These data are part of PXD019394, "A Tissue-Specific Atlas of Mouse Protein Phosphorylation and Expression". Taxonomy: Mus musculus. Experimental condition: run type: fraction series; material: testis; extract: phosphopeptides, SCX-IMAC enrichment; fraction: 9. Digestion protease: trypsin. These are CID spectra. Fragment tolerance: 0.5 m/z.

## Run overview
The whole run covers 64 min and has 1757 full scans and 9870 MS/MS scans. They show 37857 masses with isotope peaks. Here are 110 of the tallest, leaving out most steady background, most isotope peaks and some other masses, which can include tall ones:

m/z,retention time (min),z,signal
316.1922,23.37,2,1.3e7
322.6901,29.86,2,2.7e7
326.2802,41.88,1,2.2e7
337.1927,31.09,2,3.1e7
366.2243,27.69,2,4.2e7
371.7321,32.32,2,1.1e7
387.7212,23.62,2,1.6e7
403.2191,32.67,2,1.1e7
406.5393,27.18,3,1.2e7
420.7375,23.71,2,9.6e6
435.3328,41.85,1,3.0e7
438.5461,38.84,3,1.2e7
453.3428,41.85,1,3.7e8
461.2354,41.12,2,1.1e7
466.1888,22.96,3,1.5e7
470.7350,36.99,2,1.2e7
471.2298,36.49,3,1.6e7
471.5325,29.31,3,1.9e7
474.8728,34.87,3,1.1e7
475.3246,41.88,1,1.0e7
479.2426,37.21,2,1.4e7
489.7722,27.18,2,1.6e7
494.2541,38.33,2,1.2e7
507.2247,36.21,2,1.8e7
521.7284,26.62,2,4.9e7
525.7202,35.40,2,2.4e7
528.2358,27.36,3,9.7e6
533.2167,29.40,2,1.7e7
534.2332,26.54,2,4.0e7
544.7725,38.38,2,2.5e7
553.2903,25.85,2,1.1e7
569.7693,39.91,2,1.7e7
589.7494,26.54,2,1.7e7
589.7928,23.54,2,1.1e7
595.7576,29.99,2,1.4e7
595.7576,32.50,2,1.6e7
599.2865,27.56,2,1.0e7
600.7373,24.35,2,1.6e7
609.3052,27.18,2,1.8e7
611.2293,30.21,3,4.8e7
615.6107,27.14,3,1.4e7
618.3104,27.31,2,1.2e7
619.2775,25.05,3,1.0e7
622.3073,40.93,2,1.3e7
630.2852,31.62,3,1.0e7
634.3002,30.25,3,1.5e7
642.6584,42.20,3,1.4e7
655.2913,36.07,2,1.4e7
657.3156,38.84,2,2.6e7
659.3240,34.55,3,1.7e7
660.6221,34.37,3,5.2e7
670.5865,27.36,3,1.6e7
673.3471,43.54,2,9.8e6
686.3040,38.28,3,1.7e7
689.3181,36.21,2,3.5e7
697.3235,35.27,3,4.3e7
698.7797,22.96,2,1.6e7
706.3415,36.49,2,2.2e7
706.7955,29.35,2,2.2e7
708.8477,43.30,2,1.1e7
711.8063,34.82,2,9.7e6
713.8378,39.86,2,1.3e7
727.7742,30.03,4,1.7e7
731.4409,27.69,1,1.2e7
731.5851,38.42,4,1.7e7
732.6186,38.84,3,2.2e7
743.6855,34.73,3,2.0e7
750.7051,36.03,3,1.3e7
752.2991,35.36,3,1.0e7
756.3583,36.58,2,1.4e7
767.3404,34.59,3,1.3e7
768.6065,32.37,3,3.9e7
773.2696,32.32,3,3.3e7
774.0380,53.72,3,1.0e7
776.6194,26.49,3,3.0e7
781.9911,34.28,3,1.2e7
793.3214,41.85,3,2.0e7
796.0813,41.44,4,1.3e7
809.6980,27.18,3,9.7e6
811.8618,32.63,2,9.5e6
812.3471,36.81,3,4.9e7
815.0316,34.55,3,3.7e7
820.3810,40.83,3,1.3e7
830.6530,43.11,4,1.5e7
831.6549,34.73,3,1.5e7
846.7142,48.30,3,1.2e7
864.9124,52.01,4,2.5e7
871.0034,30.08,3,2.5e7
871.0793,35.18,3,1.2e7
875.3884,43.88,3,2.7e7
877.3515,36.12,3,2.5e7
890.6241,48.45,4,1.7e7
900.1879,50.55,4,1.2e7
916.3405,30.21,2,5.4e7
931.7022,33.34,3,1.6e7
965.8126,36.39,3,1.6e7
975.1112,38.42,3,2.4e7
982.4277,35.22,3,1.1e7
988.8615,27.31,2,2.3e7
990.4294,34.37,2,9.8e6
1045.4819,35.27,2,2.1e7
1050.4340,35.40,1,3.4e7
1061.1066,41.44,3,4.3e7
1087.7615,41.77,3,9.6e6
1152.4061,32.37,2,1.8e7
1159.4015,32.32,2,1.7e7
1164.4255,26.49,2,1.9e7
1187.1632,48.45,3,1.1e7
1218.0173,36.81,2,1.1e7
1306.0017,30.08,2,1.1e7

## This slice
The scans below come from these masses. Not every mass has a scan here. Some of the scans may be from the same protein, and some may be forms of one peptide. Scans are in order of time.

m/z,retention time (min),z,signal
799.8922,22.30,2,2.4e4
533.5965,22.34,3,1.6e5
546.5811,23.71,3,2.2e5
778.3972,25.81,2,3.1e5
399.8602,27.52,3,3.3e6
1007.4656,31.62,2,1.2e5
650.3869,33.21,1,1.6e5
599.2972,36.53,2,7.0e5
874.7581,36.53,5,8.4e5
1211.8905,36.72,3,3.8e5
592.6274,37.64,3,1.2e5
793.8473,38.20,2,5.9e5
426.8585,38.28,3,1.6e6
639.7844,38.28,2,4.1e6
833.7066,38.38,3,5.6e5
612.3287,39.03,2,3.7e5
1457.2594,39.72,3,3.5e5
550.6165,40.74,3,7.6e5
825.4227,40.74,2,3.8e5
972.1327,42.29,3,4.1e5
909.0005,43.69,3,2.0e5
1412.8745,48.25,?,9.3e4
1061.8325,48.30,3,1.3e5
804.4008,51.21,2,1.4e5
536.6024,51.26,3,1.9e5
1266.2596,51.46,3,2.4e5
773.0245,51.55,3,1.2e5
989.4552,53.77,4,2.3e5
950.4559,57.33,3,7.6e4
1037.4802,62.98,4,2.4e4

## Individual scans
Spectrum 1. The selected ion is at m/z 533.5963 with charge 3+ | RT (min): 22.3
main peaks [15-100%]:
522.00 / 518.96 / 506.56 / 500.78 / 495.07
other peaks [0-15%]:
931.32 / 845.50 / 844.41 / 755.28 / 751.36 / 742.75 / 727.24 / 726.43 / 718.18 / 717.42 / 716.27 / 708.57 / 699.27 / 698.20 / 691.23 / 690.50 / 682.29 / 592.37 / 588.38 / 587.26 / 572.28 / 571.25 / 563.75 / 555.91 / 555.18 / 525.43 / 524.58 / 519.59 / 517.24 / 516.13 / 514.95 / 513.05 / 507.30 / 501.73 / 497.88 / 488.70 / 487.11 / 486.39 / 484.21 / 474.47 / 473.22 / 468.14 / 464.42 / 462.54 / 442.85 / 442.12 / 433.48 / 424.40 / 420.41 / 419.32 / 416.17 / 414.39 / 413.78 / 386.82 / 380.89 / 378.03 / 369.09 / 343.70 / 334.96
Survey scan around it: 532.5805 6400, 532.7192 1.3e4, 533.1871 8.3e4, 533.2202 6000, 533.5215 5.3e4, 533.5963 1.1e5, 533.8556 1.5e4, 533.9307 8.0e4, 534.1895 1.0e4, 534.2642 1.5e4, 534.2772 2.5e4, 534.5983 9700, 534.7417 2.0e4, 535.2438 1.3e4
Peak annotations: 473.22 (y5); 506.56 (b9(2+)); 571.25 (b5); 572.28 (b5 M+1); 587.26 (y6); 588.38 (y6 M+1); 592.37 (b11(2+)); 716.27 (y7); 755.28 (b7)
Possible sequences:
* PSRETPSQENGPTAK - confident, 99%
Protein: Protein phosphatase 1G (Ppm1g, Q61074)

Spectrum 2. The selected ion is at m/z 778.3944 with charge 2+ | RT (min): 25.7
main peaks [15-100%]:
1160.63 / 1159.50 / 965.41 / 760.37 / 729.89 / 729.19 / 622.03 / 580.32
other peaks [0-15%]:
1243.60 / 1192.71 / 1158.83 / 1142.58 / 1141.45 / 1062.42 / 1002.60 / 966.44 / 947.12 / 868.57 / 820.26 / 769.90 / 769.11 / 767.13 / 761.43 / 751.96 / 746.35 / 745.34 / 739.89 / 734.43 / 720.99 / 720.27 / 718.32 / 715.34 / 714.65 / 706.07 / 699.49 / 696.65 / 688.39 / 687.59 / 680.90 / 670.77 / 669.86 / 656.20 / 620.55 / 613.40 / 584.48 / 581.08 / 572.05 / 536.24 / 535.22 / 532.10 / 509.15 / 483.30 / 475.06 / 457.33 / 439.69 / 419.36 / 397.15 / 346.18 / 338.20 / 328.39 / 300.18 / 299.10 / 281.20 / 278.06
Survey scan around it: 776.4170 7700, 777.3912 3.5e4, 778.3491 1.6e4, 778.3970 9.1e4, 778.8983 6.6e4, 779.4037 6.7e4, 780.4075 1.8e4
Peak annotations: 299.10 (b3-98); 346.18 (y3); 397.15 (b3); 483.30 (y9(2+)); 532.10 (y10(2+)); 580.32 (y11(2+)); 622.03 (y12-98(2+)); 656.20 (y6-18 or b13-98(2+)); 729.19 (precursor-98(2+)); 767.13 (b7-18); 965.41 (y9); 966.44 (y9 M+1); 1062.42 (y10); 1141.45 (y11-18); 1159.50 (y11); 1160.63 (y11 M+1)
Possible sequences:
* SKT[Phospho]PPPPPQTVQAK - leaning, 65%
* S[Phospho]KTPPPPPQTVQAK - doubtful, 35%
Protein: Adenomatous polyposis coli protein (Apc, Q61315)

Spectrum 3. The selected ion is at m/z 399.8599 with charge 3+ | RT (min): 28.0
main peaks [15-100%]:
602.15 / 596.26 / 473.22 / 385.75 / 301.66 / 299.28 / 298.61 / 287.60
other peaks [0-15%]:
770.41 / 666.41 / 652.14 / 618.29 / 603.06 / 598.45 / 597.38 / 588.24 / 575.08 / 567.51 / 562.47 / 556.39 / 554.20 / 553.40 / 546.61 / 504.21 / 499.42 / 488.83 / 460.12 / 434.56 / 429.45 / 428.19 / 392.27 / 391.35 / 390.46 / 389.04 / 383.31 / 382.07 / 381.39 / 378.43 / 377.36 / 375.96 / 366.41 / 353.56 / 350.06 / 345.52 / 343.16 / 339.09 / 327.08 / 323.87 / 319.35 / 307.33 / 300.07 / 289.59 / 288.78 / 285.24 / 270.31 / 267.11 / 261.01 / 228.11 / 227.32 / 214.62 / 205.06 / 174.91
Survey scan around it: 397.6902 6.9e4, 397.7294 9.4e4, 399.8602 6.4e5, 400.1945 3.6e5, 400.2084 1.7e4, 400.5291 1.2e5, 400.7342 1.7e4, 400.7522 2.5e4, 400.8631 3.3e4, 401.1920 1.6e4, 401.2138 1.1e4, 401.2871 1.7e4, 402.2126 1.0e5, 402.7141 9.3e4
Peak annotations: 214.62 (y4(2+)); 298.61 (y6(2+)); 301.66 (b5(2+)); 350.06 (b6(2+)); 385.75 (b7(2+)); 391.35 (b4-98); 428.19 (y4); 499.42 (y5); 596.26 (y6); 597.38 (y6 M+1); 602.15 (b5); 603.06 (b5 M+1); 770.41 (b7)
Possible sequences:
* S[Phospho]HSPLPAPPSK - tentative, 50%
* SHS[Phospho]PLPAPPSK - tentative, 45%
Protein: Serine/arginine-rich splicing factor 6 (Srsf6, Q3TWW8)

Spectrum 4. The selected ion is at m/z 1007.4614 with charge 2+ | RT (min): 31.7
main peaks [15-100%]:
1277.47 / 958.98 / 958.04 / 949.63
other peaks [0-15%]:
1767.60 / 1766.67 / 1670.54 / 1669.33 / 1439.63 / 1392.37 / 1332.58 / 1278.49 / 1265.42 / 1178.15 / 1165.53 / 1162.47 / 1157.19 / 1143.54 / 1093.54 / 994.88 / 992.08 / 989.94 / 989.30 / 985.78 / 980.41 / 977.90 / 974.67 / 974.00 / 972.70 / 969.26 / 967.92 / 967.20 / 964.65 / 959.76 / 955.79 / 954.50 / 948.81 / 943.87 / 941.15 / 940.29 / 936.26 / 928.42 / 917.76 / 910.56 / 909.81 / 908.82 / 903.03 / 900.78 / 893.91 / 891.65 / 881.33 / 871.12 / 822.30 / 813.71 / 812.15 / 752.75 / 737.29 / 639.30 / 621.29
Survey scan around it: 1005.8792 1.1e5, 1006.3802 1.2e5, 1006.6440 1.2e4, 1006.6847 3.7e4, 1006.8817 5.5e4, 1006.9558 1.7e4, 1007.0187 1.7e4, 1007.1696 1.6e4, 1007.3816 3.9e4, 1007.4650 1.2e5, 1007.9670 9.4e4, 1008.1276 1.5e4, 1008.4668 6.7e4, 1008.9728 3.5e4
Peak annotations: 639.30 (b7-98); 958.04 (precursor-98(2+)); 1165.53 (b13-98); 1277.47 (y13); 1278.49 (y13 M+1)
Possible sequences:
* GTSRPGT[Phospho]PSAEAASTSSTLR - tentative, 45%
* GTS[Phospho]RPGTPSAEAASTSSTLR - tentative, 40%
* GT[Phospho]SRPGTPSAEAASTSSTLR - doubtful, 5%
Protein: General transcription factor IIF subunit 1 (Gtf2f1, Q3THK3)

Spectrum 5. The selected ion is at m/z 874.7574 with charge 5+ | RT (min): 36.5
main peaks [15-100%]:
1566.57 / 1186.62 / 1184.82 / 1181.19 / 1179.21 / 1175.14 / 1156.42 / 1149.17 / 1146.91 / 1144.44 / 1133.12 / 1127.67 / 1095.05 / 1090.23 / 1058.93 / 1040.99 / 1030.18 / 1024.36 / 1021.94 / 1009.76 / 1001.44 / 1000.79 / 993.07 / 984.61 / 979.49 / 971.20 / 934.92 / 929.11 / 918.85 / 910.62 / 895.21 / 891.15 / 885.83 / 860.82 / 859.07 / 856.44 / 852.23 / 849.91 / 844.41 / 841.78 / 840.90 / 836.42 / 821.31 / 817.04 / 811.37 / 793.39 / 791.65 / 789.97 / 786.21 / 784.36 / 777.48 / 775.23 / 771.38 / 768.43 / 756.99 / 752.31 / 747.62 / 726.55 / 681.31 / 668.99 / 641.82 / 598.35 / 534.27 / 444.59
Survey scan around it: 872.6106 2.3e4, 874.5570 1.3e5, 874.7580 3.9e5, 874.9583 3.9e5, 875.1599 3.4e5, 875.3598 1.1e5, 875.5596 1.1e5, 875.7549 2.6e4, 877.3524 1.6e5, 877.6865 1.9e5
Peak annotations: 534.27 (b9(2+)); 598.35 (b10(2+)); 641.82 (b11(2+)); 681.31 (b6-17); 811.37 (b7); 1058.93 (y30(3+)); 1144.44 (y22(2+) or y32(3+))
Possible sequences:
* FTGYQTIQQQSS[Phospho]SETEGEGGNTADASS[Phospho]EEEGDRVEDGKGK selected as M+1 - doubtful, 15%
* FTGYQTIQQQSS[Phospho]SETEGEGGNTADAS[Phospho]SEEEGDRVEDGKGK selected as M+1 - doubtful, 10%
* FTGYQTIQQQSSS[Phospho]ETEGEGGNTADASS[Phospho]EEEGDRVEDGKGK selected as M+1 - doubtful, 10%
* FTGYQTIQQQSSS[Phospho]ETEGEGGNTADAS[Phospho]SEEEGDRVEDGKGK selected as M+1 - doubtful, 10%
* none of these - tentative, 55%
Protein: Hepatoma-derived growth factor-related protein 3 (Hdgfl3, Q9JMG7), if the peptide is right

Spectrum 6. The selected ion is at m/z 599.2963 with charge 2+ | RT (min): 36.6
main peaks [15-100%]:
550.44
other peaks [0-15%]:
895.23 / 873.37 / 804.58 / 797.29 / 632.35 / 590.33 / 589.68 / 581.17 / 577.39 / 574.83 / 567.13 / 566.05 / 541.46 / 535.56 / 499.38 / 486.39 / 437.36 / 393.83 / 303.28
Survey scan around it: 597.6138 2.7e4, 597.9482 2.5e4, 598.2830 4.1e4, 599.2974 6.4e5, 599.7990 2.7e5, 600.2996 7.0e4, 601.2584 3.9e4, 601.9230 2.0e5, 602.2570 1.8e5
Peak annotations: 303.28 (y2); 437.36 (y8-98(2+)); 486.39 (y8(2+)); 550.44 (precursor-98(2+)); 566.05 (b5); 567.13 (b5 M+1); 797.29 (b8-98); 873.37 (y8-98)
Possible sequences:
* LLS[Phospho]GDSIEKR - fairly confident, 90%
Protein: Microtubule-associated serine/threonine-protein kinase 2 (Mast2, Q60592)

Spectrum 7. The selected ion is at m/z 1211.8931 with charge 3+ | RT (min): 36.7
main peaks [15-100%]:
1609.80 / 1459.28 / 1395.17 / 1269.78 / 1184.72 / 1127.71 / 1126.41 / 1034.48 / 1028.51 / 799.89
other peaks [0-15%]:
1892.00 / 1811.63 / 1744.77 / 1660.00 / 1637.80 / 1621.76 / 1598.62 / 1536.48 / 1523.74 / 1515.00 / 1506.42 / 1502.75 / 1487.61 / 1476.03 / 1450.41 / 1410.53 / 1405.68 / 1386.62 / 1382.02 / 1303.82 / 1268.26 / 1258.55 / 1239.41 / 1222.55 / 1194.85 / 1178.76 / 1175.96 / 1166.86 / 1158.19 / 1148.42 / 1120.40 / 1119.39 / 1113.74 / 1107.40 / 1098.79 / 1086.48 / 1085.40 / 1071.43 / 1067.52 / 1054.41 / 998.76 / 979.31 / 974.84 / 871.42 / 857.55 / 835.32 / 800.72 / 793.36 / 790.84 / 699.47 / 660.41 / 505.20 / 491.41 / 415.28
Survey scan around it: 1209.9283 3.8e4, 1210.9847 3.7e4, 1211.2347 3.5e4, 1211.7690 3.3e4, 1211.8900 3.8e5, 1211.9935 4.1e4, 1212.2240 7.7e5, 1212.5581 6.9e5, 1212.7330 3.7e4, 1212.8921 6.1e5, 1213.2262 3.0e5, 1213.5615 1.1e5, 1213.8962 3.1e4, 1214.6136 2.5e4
Peak annotations: 799.89 (y15(2+)); 857.55 (y16(2+)); 871.42 (b10); 998.76 (y19(2+)); 1028.51 (y10); 1034.48 (y20(2+)); 1054.41 (y31(3+)); 1107.40 (y33(3+)); 1126.41 (y34(3+)); 1127.71 (y22(2+)); 1184.72 (y23(2+)); 1258.55 (y12); 1269.78 (y25(2+)); 1303.82 (b27(2+)); 1382.02 (y27(2+)); 1386.62 (b29-18(2+)); 1410.53 (y28(2+)); 1450.41 (y29-18(2+) or b30-18(2+)); 1459.28 (y29(2+)); 1523.74 (y30(2+)); 1598.62 (y15); 1609.80 (y32(2+) or b33(2+)); 1637.80 (b18); 1660.00 (y33(2+))
Possible sequences:
* SGIGTGDEPGPQGLNGEAGPEDPSRETPSQENGPTAK - confident, 99%
Protein: Protein phosphatase 1G (Ppm1g, Q61074)

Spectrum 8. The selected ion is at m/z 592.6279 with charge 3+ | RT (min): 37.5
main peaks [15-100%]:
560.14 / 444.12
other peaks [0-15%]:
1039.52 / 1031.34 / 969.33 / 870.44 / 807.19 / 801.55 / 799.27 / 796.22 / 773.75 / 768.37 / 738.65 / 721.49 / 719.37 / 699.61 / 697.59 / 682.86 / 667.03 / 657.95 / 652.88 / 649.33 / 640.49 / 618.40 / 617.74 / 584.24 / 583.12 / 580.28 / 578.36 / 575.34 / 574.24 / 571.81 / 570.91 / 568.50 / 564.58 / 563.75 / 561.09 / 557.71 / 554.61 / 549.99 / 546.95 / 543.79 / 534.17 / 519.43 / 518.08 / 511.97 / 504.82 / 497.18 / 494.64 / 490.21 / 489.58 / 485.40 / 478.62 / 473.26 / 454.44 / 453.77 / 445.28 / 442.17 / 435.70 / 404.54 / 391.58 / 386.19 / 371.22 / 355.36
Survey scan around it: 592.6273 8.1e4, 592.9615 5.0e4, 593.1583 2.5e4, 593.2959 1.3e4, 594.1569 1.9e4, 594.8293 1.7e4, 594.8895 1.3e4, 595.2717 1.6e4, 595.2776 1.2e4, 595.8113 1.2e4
Peak annotations: 444.12 (y4); 445.28 (y4 M+1); 473.26 (b4); 560.14 (precursor-98(3+)); 799.27 (b7); 807.19 (y7); 870.44 (b8); 969.33 (b9)
Possible sequences:
* TQDKNVLAVS[Phospho]PVPGDR - confident, 99%
Protein: Sperm flagellar protein 2 (Spef2, Q8C9J3)

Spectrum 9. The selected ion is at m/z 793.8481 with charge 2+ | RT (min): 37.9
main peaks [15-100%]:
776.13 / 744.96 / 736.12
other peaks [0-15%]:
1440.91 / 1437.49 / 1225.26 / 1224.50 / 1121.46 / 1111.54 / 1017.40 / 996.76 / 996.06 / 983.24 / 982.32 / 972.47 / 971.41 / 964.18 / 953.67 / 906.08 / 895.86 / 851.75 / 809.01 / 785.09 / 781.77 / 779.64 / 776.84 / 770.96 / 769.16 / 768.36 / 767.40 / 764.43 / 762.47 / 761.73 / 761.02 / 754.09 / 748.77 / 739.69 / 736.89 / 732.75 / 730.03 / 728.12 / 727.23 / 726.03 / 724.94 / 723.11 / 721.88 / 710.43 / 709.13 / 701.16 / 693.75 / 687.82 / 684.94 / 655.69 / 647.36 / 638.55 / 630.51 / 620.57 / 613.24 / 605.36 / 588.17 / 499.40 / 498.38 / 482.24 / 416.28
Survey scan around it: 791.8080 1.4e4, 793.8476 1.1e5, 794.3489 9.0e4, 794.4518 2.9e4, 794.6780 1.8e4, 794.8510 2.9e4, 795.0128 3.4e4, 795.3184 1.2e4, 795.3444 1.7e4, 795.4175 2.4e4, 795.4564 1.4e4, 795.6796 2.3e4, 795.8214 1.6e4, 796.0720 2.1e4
Peak annotations: 605.36 (y5); 687.82 (y12-98(2+)); 744.96 (precursor-98(2+)); 761.02 (y6); 785.09 (precursor-18(2+)); 964.18 (b8-18); 971.41 (y8); 972.47 (y8 M+1); 982.32 (b8); 983.24 (b8 M+1); 1111.54 (b9)
Possible sequences:
* NSC[Carbamidomethyl]SS[Phospho]PLRELSEK - fairly confident, 90%
* NSC[Carbamidomethyl]S[Phospho]SPLRELSEK - doubtful, 10%
Protein: A-kinase anchor protein 10, mitochondrial (Akap10, O88845)

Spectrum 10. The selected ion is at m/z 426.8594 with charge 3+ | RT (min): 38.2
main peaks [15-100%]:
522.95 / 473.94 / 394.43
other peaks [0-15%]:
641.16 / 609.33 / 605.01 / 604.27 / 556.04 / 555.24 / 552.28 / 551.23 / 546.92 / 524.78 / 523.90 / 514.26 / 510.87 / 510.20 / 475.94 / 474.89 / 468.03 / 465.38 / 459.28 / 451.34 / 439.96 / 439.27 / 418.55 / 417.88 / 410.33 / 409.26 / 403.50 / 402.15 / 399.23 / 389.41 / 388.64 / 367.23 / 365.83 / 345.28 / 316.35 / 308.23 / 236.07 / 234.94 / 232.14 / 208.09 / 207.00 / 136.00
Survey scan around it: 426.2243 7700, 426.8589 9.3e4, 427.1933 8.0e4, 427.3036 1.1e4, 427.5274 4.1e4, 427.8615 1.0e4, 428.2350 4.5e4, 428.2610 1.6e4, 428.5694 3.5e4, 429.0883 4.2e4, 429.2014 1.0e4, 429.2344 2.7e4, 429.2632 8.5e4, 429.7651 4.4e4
Peak annotations: 136.00 (imm. Y); 207.00 (a2); 232.14 (y2); 234.94 (b2); 308.23 (y5(2+)); 365.83 (y6(2+)); 394.43 (precursor-98(3+)); 402.15 (b3); 418.55 (b7-98(2+)); 439.27 (y7(2+)); 473.94 (y8-98(2+)); 522.95 (y8(2+)); 555.24 (y9-98(2+)); 604.27 (y9(2+))
Possible sequences:
* AYS[Phospho]FDRNLGR - confident, 99%
Protein: Pleckstrin homology domain containing, family G (with RhoGef domain) member 4 (Plekhg4, A0A1L1SU27)

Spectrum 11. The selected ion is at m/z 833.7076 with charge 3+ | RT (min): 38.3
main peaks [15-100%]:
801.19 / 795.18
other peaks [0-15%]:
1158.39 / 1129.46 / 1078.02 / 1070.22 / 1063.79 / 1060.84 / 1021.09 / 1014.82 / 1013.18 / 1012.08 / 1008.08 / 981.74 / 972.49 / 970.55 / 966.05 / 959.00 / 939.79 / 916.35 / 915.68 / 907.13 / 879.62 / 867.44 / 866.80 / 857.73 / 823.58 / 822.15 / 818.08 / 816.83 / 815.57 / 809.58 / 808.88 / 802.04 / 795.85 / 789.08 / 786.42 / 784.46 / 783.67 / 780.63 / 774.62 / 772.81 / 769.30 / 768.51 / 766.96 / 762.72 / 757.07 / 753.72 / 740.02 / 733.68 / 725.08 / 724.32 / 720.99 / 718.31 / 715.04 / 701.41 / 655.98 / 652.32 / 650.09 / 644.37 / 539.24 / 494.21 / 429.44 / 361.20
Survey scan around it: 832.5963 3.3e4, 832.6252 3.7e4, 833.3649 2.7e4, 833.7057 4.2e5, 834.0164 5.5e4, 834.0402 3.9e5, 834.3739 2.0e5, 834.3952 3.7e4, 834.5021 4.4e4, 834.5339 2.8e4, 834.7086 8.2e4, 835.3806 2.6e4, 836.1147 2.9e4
Peak annotations: 361.20 (y2); 650.09 (y11(2+) or b12(2+)); 652.32 (b7-17); 753.72 (y19(3+)); 772.81 (b15-98(2+)); 783.67 (y14-98(2+) or y13(2+)); 801.19 (precursor-98(3+)); 879.62 (b17-98(2+)); 959.00 (y17-98(2+)); 972.49 (y16(2+)); 1008.08 (y17(2+)); 1021.09 (b20-98(2+)); 1070.22 (b20(2+)); 1129.46 (y19(2+))
Possible sequences:
* LAGNEALS[Phospho]PTS[Phospho]PSKEGRPGEWR - tentative, 55%
* LAGNEALSPT[Phospho]S[Phospho]PSKEGRPGEWR - doubtful, 15%
* LAGNEALSPTS[Phospho]PS[Phospho]KEGRPGEWR - doubtful, 10%
* none of these - doubtful, 20%
Protein: Proline and serine-rich protein 2 (Proser2, Q8C5R2), if the peptide is right

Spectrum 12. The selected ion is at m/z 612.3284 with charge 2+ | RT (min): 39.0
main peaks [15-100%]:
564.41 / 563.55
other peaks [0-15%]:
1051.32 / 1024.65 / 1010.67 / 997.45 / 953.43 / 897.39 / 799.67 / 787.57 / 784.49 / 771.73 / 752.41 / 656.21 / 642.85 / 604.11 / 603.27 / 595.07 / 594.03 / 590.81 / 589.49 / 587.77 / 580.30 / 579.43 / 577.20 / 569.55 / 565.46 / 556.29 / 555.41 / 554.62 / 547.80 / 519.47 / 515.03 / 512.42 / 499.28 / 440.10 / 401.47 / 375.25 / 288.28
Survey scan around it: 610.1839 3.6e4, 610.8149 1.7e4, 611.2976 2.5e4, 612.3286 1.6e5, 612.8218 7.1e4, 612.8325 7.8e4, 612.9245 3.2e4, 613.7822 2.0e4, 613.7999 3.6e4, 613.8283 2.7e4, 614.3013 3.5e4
Peak annotations: 563.55 (precursor-98(2+)); 579.43 (b6-17); 603.27 (precursor-18(2+))
Possible sequences:
* KAASS[Phospho]ANLLLR - tentative, 55%
* KAAS[Phospho]SANLLLR - tentative, 45%
Protein: Echinoderm microtubule-associated protein-like 3 (Eml3, Q8VC03)

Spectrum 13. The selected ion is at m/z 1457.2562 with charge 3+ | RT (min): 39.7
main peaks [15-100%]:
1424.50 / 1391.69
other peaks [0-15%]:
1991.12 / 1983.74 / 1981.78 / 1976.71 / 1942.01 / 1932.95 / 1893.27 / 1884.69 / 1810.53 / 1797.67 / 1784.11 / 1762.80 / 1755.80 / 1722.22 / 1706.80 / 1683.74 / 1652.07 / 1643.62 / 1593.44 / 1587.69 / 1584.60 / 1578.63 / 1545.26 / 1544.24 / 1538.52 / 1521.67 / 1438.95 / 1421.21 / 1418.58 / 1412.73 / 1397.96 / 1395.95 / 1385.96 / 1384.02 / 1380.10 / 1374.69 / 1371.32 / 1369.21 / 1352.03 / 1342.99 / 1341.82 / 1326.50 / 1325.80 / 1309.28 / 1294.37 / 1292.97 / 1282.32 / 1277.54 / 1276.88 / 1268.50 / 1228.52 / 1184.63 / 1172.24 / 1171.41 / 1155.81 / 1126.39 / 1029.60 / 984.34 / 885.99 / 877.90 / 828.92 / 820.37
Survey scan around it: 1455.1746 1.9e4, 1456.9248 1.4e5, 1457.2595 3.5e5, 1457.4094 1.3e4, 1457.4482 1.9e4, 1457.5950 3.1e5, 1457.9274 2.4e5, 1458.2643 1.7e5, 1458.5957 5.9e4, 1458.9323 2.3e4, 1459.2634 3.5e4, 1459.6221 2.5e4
Peak annotations: 877.90 (y16-98(2+)); 1184.63 (y22(2+)); 1228.52 (y24-98(2+)); 1268.50 (y24-18(2+) or y36-98(3+)); 1277.54 (y24(2+)); 1292.97 (y25-98(2+)); 1412.73 (b27-98(2+)); 1424.50 (precursor-98(3+)); 1538.52 (y30-98(2+)); 1544.24 (y29(2+)); 1587.69 (y30(2+)); 1683.74 (y15-98); 1942.01 (b36-98(2+) or y36-18(2+))
Possible sequences:
* FTGYQTIQQQSSSETEGEGGNTADAS[Phospho]S[Phospho]EEEGDRVEDGKGK selected as M+1 - doubtful, 35%
* FTGYQTIQQQ[Deamidated]SSSETEGEGGNTADAS[Phospho]S[Phospho]EEEGDRVEDGKGK - doubtful, 25%
* FTGYQ[Deamidated]TIQQQSSSETEGEGGNTADAS[Phospho]S[Phospho]EEEGDRVEDGKGK - doubtful, 10%
* FTGYQTIQQ[Deamidated]QSSSETEGEGGNTADAS[Phospho]S[Phospho]EEEGDRVEDGKGK - doubtful, 10%
* none of these - doubtful, 20%
Protein: Hepatoma-derived growth factor-related protein 3 (Hdgfl3, Q9JMG7), if the peptide is right

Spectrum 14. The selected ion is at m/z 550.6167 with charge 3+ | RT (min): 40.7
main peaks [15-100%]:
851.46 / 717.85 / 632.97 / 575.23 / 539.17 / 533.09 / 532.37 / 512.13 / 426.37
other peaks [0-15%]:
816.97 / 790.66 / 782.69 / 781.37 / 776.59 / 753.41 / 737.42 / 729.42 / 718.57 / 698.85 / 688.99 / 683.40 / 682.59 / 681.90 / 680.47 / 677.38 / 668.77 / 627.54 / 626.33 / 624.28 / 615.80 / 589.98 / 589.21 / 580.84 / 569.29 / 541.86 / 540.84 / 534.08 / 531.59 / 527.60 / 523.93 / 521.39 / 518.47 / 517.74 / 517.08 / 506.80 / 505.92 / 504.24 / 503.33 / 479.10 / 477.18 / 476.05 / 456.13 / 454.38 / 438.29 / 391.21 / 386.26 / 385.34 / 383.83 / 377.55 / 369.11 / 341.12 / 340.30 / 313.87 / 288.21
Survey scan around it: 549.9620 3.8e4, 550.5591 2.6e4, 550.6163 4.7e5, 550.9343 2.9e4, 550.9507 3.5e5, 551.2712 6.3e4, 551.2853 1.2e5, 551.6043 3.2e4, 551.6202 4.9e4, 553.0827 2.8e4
Peak annotations: 288.21 (y2); 369.11 (b4-17 or y6(2+)); 385.34 (y3); 426.37 (y7(2+)); 454.38 (y4-98); 532.37 (y9(2+)); 569.29 (b6-18); 589.21 (y10(2+)); 632.97 (y11(2+) or b13-98(2+)); 681.90 (b13(2+)); 717.85 (y13(2+)); 737.42 (y6); 851.46 (y7)
Possible sequences:
* QSGLSNLVNGKS[Phospho]PIR - confident, 99%
Protein: E3 ubiquitin-protein ligase TRIM33 (Trim33, Q99PP7)

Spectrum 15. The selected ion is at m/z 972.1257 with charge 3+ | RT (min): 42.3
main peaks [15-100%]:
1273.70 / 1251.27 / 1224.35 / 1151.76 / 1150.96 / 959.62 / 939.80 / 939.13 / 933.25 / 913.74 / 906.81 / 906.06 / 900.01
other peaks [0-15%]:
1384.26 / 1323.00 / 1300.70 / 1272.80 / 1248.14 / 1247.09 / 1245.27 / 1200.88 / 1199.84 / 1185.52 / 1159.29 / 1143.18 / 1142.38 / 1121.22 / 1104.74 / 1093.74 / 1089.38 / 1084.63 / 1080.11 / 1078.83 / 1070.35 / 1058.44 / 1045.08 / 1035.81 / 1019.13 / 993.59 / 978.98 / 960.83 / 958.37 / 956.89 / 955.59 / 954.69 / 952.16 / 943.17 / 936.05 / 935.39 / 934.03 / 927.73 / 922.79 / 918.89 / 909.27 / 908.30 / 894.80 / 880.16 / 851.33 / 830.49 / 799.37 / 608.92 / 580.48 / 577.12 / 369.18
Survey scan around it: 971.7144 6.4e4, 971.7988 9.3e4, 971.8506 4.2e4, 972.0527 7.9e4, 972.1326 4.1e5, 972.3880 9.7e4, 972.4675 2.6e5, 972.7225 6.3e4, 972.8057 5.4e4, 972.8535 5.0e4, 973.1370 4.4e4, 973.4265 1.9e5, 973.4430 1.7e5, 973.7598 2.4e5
Peak annotations: 580.48 (y10(2+)); 608.92 (y11(2+)); 799.37 (b8); 900.01 (y25(3+)); 933.25 (y8); 993.59 (y18(2+)); 1058.44 (y19(2+)); 1084.63 (y20-18(2+)); 1093.74 (y20(2+)); 1150.96 (y21(2+)); 1185.52 (a12); 1200.88 (y22(2+)); 1251.27 (y23(2+)); 1300.70 (y24(2+)); 1384.26 (b26(2+))
Possible sequences:
* ESPVTVDAEVADDKQLGPEGAC[Carbamidomethyl]QQLEK selected as M+1 - leaning, 65%
* ESPVTVDAEVADDKQ[Deamidated]LGPEGAC[Carbamidomethyl]QQLEK - doubtful, 20%
* none of these - doubtful, 15%
Protein: TP53-binding protein 1 (Tp53bp1, P70399)

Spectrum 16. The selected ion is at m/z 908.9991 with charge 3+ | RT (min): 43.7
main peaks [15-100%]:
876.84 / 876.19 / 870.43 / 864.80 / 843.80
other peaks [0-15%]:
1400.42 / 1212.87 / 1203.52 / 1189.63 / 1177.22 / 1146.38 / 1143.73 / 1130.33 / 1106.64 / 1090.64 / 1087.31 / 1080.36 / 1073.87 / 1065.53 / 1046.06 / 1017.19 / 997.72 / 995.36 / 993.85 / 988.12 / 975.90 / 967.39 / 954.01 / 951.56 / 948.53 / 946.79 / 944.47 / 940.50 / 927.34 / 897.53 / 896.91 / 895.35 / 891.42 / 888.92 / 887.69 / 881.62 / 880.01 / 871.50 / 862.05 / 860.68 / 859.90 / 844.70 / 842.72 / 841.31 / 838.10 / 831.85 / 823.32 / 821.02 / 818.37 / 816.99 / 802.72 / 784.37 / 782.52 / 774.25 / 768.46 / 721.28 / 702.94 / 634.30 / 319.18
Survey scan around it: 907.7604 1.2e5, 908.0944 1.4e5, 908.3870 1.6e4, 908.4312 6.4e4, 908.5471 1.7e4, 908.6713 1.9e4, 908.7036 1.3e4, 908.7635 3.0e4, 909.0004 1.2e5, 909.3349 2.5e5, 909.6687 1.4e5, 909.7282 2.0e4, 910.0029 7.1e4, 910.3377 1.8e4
Peak annotations: 319.18 (y3); 634.30 (y6); 721.28 (y7); 774.25 (y15-98(2+) or y8-18); 823.32 (y15(2+)); 860.68 (b15-98(2+)); 876.19 (precursor-98(3+)); 887.69 (y16(2+)); 895.35 (y17-98(2+)); 944.47 (y17(2+)); 951.56 (b8); 954.01 (b17-98(2+)); 967.39 (b16(2+)); 1080.36 (b9); 1090.64 (b20-98(2+))
Possible sequences:
* IHDLEDDLEMS[Phospho]SDAS[Phospho]DASGEEGSR - tentative, 40%
* IHDLEDDLEMS[Phospho]S[Phospho]DASDASGEEGSR - doubtful, 25%
* IHDLEDDLEMSS[Phospho]DAS[Phospho]DASGEEGSR - doubtful, 20%
* none of these - doubtful, 15%
Protein: General transcription factor IIF subunit 1 (Gtf2f1, Q3THK3)

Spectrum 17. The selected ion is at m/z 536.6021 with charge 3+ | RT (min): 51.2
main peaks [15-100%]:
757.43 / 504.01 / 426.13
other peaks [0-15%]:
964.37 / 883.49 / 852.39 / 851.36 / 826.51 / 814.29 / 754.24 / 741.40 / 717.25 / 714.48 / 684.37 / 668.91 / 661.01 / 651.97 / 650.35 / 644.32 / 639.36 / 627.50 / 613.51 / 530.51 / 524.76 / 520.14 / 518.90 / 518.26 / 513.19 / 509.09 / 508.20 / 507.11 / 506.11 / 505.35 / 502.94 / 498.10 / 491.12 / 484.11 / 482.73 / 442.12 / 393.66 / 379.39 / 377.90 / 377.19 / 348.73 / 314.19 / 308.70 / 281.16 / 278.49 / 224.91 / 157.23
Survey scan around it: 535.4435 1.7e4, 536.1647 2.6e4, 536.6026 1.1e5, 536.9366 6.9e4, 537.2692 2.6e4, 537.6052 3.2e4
Peak annotations: 314.19 (y5(2+)); 348.73 (y6-98(2+)); 377.19 (y7-98(2+)); 379.39 (b6(2+)); 426.13 (y7(2+)); 442.12 (b8-98(2+)); 504.01 (precursor-98(3+)); 627.50 (y5); 644.32 (b5); 661.01 (b11(2+)); 757.43 (b6); 851.36 (y7); 852.39 (y7 M+1); 883.49 (b8-98)
Possible sequences:
* DRSWVIGS[Phospho]PEILR - confident, 99%
Protein: Microtubule-associated serine/threonine-protein kinase 2 (Mast2, Q60592)

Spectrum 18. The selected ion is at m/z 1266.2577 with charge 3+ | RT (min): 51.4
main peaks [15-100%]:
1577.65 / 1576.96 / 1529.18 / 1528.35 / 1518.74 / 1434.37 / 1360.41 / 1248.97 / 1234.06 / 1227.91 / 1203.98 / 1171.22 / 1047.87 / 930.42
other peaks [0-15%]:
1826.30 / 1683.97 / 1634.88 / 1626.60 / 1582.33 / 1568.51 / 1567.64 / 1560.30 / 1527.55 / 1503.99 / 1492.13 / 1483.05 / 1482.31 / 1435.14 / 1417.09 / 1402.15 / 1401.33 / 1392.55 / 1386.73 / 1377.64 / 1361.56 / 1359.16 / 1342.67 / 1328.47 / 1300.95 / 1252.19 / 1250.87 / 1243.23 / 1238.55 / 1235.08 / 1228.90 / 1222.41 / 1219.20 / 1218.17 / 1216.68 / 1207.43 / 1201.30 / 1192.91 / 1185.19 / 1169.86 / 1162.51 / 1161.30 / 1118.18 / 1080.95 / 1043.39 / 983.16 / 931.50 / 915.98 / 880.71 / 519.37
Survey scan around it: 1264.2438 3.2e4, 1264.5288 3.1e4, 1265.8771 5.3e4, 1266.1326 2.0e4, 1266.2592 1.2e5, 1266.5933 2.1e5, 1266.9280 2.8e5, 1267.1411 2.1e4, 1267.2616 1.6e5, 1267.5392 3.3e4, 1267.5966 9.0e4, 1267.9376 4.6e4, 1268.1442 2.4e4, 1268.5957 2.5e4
Peak annotations: 519.37 (y4); 930.42 (y9); 931.50 (y9 M+1); 1043.39 (y10); 1047.87 (b19(2+)); 1169.86 (b22-98(2+)); 1171.22 (y32(3+) or y33-98(3+)); 1185.19 (b34-98(3+)); 1203.98 (y33(3+)); 1219.20 (b22(2+)); 1234.06 (precursor-98(3+)); 1342.67 (y13-18); 1360.41 (y13); 1361.56 (y13 M+1); 1377.64 (b25(2+)); 1401.33 (y26(2+)); 1434.37 (b26(2+)); 1483.05 (b27(2+)); 1528.35 (y28(2+)); 1567.64 (y29-18(2+)); 1576.96 (y29(2+)); 1577.65 (y30-98(2+)); 1626.60 (y30(2+))
Possible sequences:
* STPFIVPSS[Phospho]PTEQGGRKDEPMDMSVIPAGGEPFQK - leaning, 70%
* STPFIVPS[Phospho]SPTEQGGRKDEPMDMSVIPAGGEPFQK - doubtful, 15%
* none of these - doubtful, 15%
Protein: a variant or close relative of TP53-binding protein 1 (Tp53bp1, P70399)

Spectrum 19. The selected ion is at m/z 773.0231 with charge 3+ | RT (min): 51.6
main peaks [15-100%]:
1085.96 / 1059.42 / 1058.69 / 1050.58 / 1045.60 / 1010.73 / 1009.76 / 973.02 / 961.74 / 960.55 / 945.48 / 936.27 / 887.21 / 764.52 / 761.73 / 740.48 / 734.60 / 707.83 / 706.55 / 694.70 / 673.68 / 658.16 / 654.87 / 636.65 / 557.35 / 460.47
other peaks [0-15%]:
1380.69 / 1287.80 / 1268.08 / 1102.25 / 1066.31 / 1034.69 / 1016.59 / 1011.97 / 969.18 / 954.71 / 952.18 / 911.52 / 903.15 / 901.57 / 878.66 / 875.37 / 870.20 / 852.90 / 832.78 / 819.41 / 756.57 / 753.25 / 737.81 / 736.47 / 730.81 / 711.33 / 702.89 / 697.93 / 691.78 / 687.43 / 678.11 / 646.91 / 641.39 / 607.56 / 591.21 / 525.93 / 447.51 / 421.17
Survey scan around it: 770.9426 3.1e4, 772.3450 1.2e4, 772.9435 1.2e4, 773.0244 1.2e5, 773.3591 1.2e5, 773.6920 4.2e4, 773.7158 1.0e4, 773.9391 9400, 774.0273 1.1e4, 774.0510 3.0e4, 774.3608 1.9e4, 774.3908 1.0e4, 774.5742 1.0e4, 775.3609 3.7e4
Peak annotations: 447.51 (b4); 460.47 (y4); 525.93 (y9(2+)); 557.35 (y5); 646.91 (y11(2+)); 673.68 (y16(3+)); 694.70 (y6); 706.55 (y17(3+)); 711.33 (y12(2+)); 740.48 (precursor-98(3+)); 852.90 (y14(2+)); 887.21 (y15-98(2+)); 901.57 (y8-18); 936.27 (y15(2+)); 960.55 (y16-98(2+)); 973.02 (b16(2+)); 1009.76 (y16(2+)); 1050.58 (y9); 1059.42 (y17(2+)); 1085.96 (b18(2+))
Possible sequences:
* SIVFS[Phospho]S[Phospho]DEELMPKHPSILK - confident, 98%
Protein: Cation channel sperm-associated targeting subunit tau (C2cd6, A0A5F8MPU3)

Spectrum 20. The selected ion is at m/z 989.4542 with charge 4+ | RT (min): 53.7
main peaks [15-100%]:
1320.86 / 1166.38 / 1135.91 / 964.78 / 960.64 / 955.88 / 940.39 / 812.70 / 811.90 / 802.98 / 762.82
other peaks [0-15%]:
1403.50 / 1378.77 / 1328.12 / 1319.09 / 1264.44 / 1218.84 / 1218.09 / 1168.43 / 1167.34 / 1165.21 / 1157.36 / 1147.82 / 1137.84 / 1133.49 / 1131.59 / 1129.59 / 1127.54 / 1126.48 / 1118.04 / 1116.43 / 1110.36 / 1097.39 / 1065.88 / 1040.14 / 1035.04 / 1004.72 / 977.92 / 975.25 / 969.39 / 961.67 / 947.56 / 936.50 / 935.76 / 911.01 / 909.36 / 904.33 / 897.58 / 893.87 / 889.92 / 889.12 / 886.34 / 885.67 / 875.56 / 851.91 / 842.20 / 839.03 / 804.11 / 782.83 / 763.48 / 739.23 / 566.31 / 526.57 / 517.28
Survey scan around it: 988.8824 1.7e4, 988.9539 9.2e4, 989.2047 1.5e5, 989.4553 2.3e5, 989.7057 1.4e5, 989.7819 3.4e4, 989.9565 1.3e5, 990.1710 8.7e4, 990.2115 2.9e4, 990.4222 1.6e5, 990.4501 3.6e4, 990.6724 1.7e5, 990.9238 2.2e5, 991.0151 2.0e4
Peak annotations: 517.28 (a6); 782.83 (y14(2+)); 940.39 (y17(2+) or y18-98(2+)); 964.78 (precursor-98(4+)); 969.39 (b10-17); 1040.14 (y20-98(2+)); 1165.21 (y22-18(2+)); 1403.50 (b14-18)
Possible sequences:
* SIASSVQSEPC[Carbamidomethyl]SGMVSGIISPSDLPDS[Phospho]PGQTMPPSRSK selected as M+1 - doubtful, 30%
* SIASSVQSEPC[Carbamidomethyl]SGMVSGIISPSDLPDSPGQTMPPSRS[Phospho]K selected as M+1 - doubtful, 5%
* none of these - leaning, 65%
Protein: Adenomatous polyposis coli protein (Apc, Q61315), if the peptide is right

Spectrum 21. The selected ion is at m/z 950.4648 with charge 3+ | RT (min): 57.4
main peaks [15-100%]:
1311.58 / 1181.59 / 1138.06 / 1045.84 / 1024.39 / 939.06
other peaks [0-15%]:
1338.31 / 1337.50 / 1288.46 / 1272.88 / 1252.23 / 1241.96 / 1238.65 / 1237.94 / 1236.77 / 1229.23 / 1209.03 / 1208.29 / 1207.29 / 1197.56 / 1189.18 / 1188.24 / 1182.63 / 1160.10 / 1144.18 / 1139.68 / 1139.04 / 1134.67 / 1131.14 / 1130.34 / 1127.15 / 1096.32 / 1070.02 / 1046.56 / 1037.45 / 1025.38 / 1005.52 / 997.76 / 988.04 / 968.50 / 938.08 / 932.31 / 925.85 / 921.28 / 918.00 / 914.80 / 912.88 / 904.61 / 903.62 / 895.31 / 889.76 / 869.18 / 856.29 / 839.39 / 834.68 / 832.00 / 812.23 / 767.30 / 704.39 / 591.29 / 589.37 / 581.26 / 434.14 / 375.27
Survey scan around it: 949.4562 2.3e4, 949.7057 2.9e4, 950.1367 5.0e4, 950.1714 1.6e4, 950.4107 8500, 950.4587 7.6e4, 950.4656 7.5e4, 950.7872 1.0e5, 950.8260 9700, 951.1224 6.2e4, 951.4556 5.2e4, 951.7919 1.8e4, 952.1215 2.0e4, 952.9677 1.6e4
Peak annotations: 375.27 (b3); 434.14 (y4); 581.26 (y5); 589.37 (b5); 839.39 (y7); 856.29 (b8); 912.88 (b17(2+) or y25(3+)); 968.50 (y8); 1045.84 (y19(2+)); 1096.32 (y10); 1197.56 (y11); 1237.94 (y23(2+)); 1288.46 (y24(2+)); 1311.58 (b12); 1338.31 (b25(2+))
Possible sequences:
* IC[Carbamidomethyl]TVDGIPARLDILDTAGQ[Deamidated]EEFGAMR - leaning, 75%
* IC[Carbamidomethyl]TVDGIPARLDILDTAGQEEFGAMR selected as M+1 - doubtful, 15%
Protein: Ras-related protein R-Ras (Rras, P10833)

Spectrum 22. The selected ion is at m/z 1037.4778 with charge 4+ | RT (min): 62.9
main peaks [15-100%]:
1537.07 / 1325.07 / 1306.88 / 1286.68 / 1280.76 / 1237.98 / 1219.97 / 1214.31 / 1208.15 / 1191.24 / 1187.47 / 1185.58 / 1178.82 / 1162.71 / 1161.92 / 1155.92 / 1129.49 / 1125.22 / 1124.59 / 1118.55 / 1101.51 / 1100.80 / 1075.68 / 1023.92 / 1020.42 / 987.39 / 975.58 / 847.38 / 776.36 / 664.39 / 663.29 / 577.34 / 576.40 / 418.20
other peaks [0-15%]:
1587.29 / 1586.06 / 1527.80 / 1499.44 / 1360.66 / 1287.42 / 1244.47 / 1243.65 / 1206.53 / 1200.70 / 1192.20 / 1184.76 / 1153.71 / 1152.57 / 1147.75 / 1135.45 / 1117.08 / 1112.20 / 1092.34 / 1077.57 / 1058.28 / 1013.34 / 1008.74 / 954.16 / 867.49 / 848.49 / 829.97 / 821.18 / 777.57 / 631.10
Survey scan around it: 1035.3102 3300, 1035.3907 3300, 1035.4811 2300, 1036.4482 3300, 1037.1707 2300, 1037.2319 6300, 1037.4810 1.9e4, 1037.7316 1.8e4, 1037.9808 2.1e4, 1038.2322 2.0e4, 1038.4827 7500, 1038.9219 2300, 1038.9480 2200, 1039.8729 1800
Peak annotations: 418.20 (y3); 576.40 (y5); 577.34 (y5 M+1); 663.29 (y6); 664.39 (y6 M+1); 776.36 (y7); 847.38 (y8); 975.58 (y9); 987.39 (b28(3+)); 1020.42 (b20(2+)); 1100.80 (b31(3+)); 1124.59 (b32(3+)); 1129.49 (b33-98(3+)); 1135.45 (b12-18); 1161.92 (y21(2+) or b33(3+)); 1191.24 (b34(3+)); 1527.80 (b29-18(2+)); 1537.07 (b29(2+) or b30-98(2+)); 1586.06 (b30(2+))
Possible sequences:
* AAS[Phospho]EQQADASGGDSPKDESKPPYSYAQLIVQAISSAQDR selected as M+1 - doubtful, 25%
* AASEQQADASGGDS[Phospho]PKDESKPPYSYAQLIVQAISSAQDR selected as M+1 - doubtful, 25%
* AASEQQADAS[Phospho]GGDSPKDESKPPYSYAQLIVQAISSAQDR selected as M+1 - doubtful, 15%
* AASEQQADASGGDS[Phospho]PKDESKPPYSYAQ[Deamidated]LIVQAISSAQDR - doubtful, 5%
* none of these - doubtful, 30%
Protein: Forkhead box protein K1 (Foxk1, P42128), if the peptide is right

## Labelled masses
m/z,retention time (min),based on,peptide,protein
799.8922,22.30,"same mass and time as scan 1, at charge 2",PSRETPSQENGPTAK,Ppm1g
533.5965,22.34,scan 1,PSRETPSQENGPTAK,Ppm1g
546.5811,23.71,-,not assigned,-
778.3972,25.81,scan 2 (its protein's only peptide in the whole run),SKT[Phospho]PPPPPQTVQAK (site uncertain),Apc (rests on one peptide)
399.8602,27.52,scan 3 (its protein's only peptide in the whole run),S[Phospho]HSPLPAPPSK (site uncertain),Srsf6 (rests on one peptide)
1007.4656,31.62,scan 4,GTSRPGT[Phospho]PSAEAASTSSTLR (site uncertain),Gtf2f1
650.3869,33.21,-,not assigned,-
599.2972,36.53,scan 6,LLS[Phospho]GDSIEKR,Mast2
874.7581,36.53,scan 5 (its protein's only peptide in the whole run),FTGYQTIQQQSS[Phospho]SETEGEGGNTADASS[Phospho]EEEGDRVEDGKGK selected as M+1 (only a guess),"Hdgfl3, if the peptide is right (rests on one peptide)"
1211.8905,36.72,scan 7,SGIGTGDEPGPQGLNGEAGPEDPSRETPSQENGPTAK,Ppm1g
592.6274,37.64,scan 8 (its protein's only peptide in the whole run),TQDKNVLAVS[Phospho]PVPGDR,Spef2 (rests on one peptide)
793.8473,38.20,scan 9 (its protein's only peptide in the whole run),NSC[Carbamidomethyl]SS[Phospho]PLRELSEK (site uncertain),Akap10 (rests on one peptide)
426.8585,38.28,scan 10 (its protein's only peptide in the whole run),AYS[Phospho]FDRNLGR,Plekhg4 (rests on one peptide)
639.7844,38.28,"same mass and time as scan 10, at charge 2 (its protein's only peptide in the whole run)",AYS[Phospho]FDRNLGR,Plekhg4 (rests on one peptide)
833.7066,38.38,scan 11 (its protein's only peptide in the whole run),LAGNEALS[Phospho]PTS[Phospho]PSKEGRPGEWR (uncertain),"Proser2, if the peptide is right (rests on one peptide)"
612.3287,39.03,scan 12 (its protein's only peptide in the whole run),KAASS[Phospho]ANLLLR (site uncertain),Eml3 (rests on one peptide)
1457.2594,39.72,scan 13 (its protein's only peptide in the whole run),FTGYQTIQQQSSSETEGEGGNTADAS[Phospho]S[Phospho]EEEGDRVEDGKGK selected as M+1 (only a guess),"Hdgfl3, if the peptide is right (rests on one peptide)"
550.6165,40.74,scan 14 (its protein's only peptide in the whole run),QSGLSNLVNGKS[Phospho]PIR,Trim33 (rests on one peptide)
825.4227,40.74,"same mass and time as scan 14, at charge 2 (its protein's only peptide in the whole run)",QSGLSNLVNGKS[Phospho]PIR,Trim33 (rests on one peptide)
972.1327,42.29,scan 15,ESPVTVDAEVADDKQLGPEGAC[Carbamidomethyl]QQLEK selected as M+1 (uncertain),Tp53bp1
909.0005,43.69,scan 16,IHDLEDDLEMS[Phospho]SDAS[Phospho]DASGEEGSR (site uncertain),Gtf2f1
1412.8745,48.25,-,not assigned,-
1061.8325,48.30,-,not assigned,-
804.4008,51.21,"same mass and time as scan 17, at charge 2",DRSWVIGS[Phospho]PEILR,Mast2
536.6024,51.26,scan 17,DRSWVIGS[Phospho]PEILR,Mast2
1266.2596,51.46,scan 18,STPFIVPSS[Phospho]PTEQGGRKDEPMDMSVIPAGGEPFQK (site uncertain),a variant or close relative of Tp53bp1
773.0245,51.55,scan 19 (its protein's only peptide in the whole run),SIVFS[Phospho]S[Phospho]DEELMPKHPSILK,C2cd6 (rests on one peptide)
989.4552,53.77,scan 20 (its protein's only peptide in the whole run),SIASSVQSEPC[Carbamidomethyl]SGMVSGIISPSDLPDS[Phospho]PGQTMPPSRSK selected as M+1 (only a guess),"Apc, if the peptide is right (rests on one peptide)"
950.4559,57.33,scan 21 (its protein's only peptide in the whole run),IC[Carbamidomethyl]TVDGIPARLDILDTAGQ[Deamidated]EEFGAMR (uncertain),Rras (rests on one peptide)
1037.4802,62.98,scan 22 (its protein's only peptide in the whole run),AAS[Phospho]EQQADASGGDSPKDESKPPYSYAQLIVQAISSAQDR selected as M+1 (only a guess),"Foxk1, if the peptide is right (rests on one peptide)"

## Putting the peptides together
- Scans 1 and 7: 2 peptides of Protein phosphatase 1G (Ppm1g, Q61074). These scans cover residues 173-209 of its 542 residues.
- Scans 4 and 16: 2 peptides of General transcription factor IIF subunit 1 (Gtf2f1, Q3THK3). These scans cover residues 207-230 and 383-402 of its 508 residues.
- Scans 6 and 17: 2 peptides of Microtubule-associated serine/threonine-protein kinase 2 (Mast2, Q60592). These scans cover residues 834-846 and 968-977 of its 1734 residues.
- Scans 15 and 18: 2 peptides of TP53-binding protein 1 (Tp53bp1, P70399) or of its close relatives.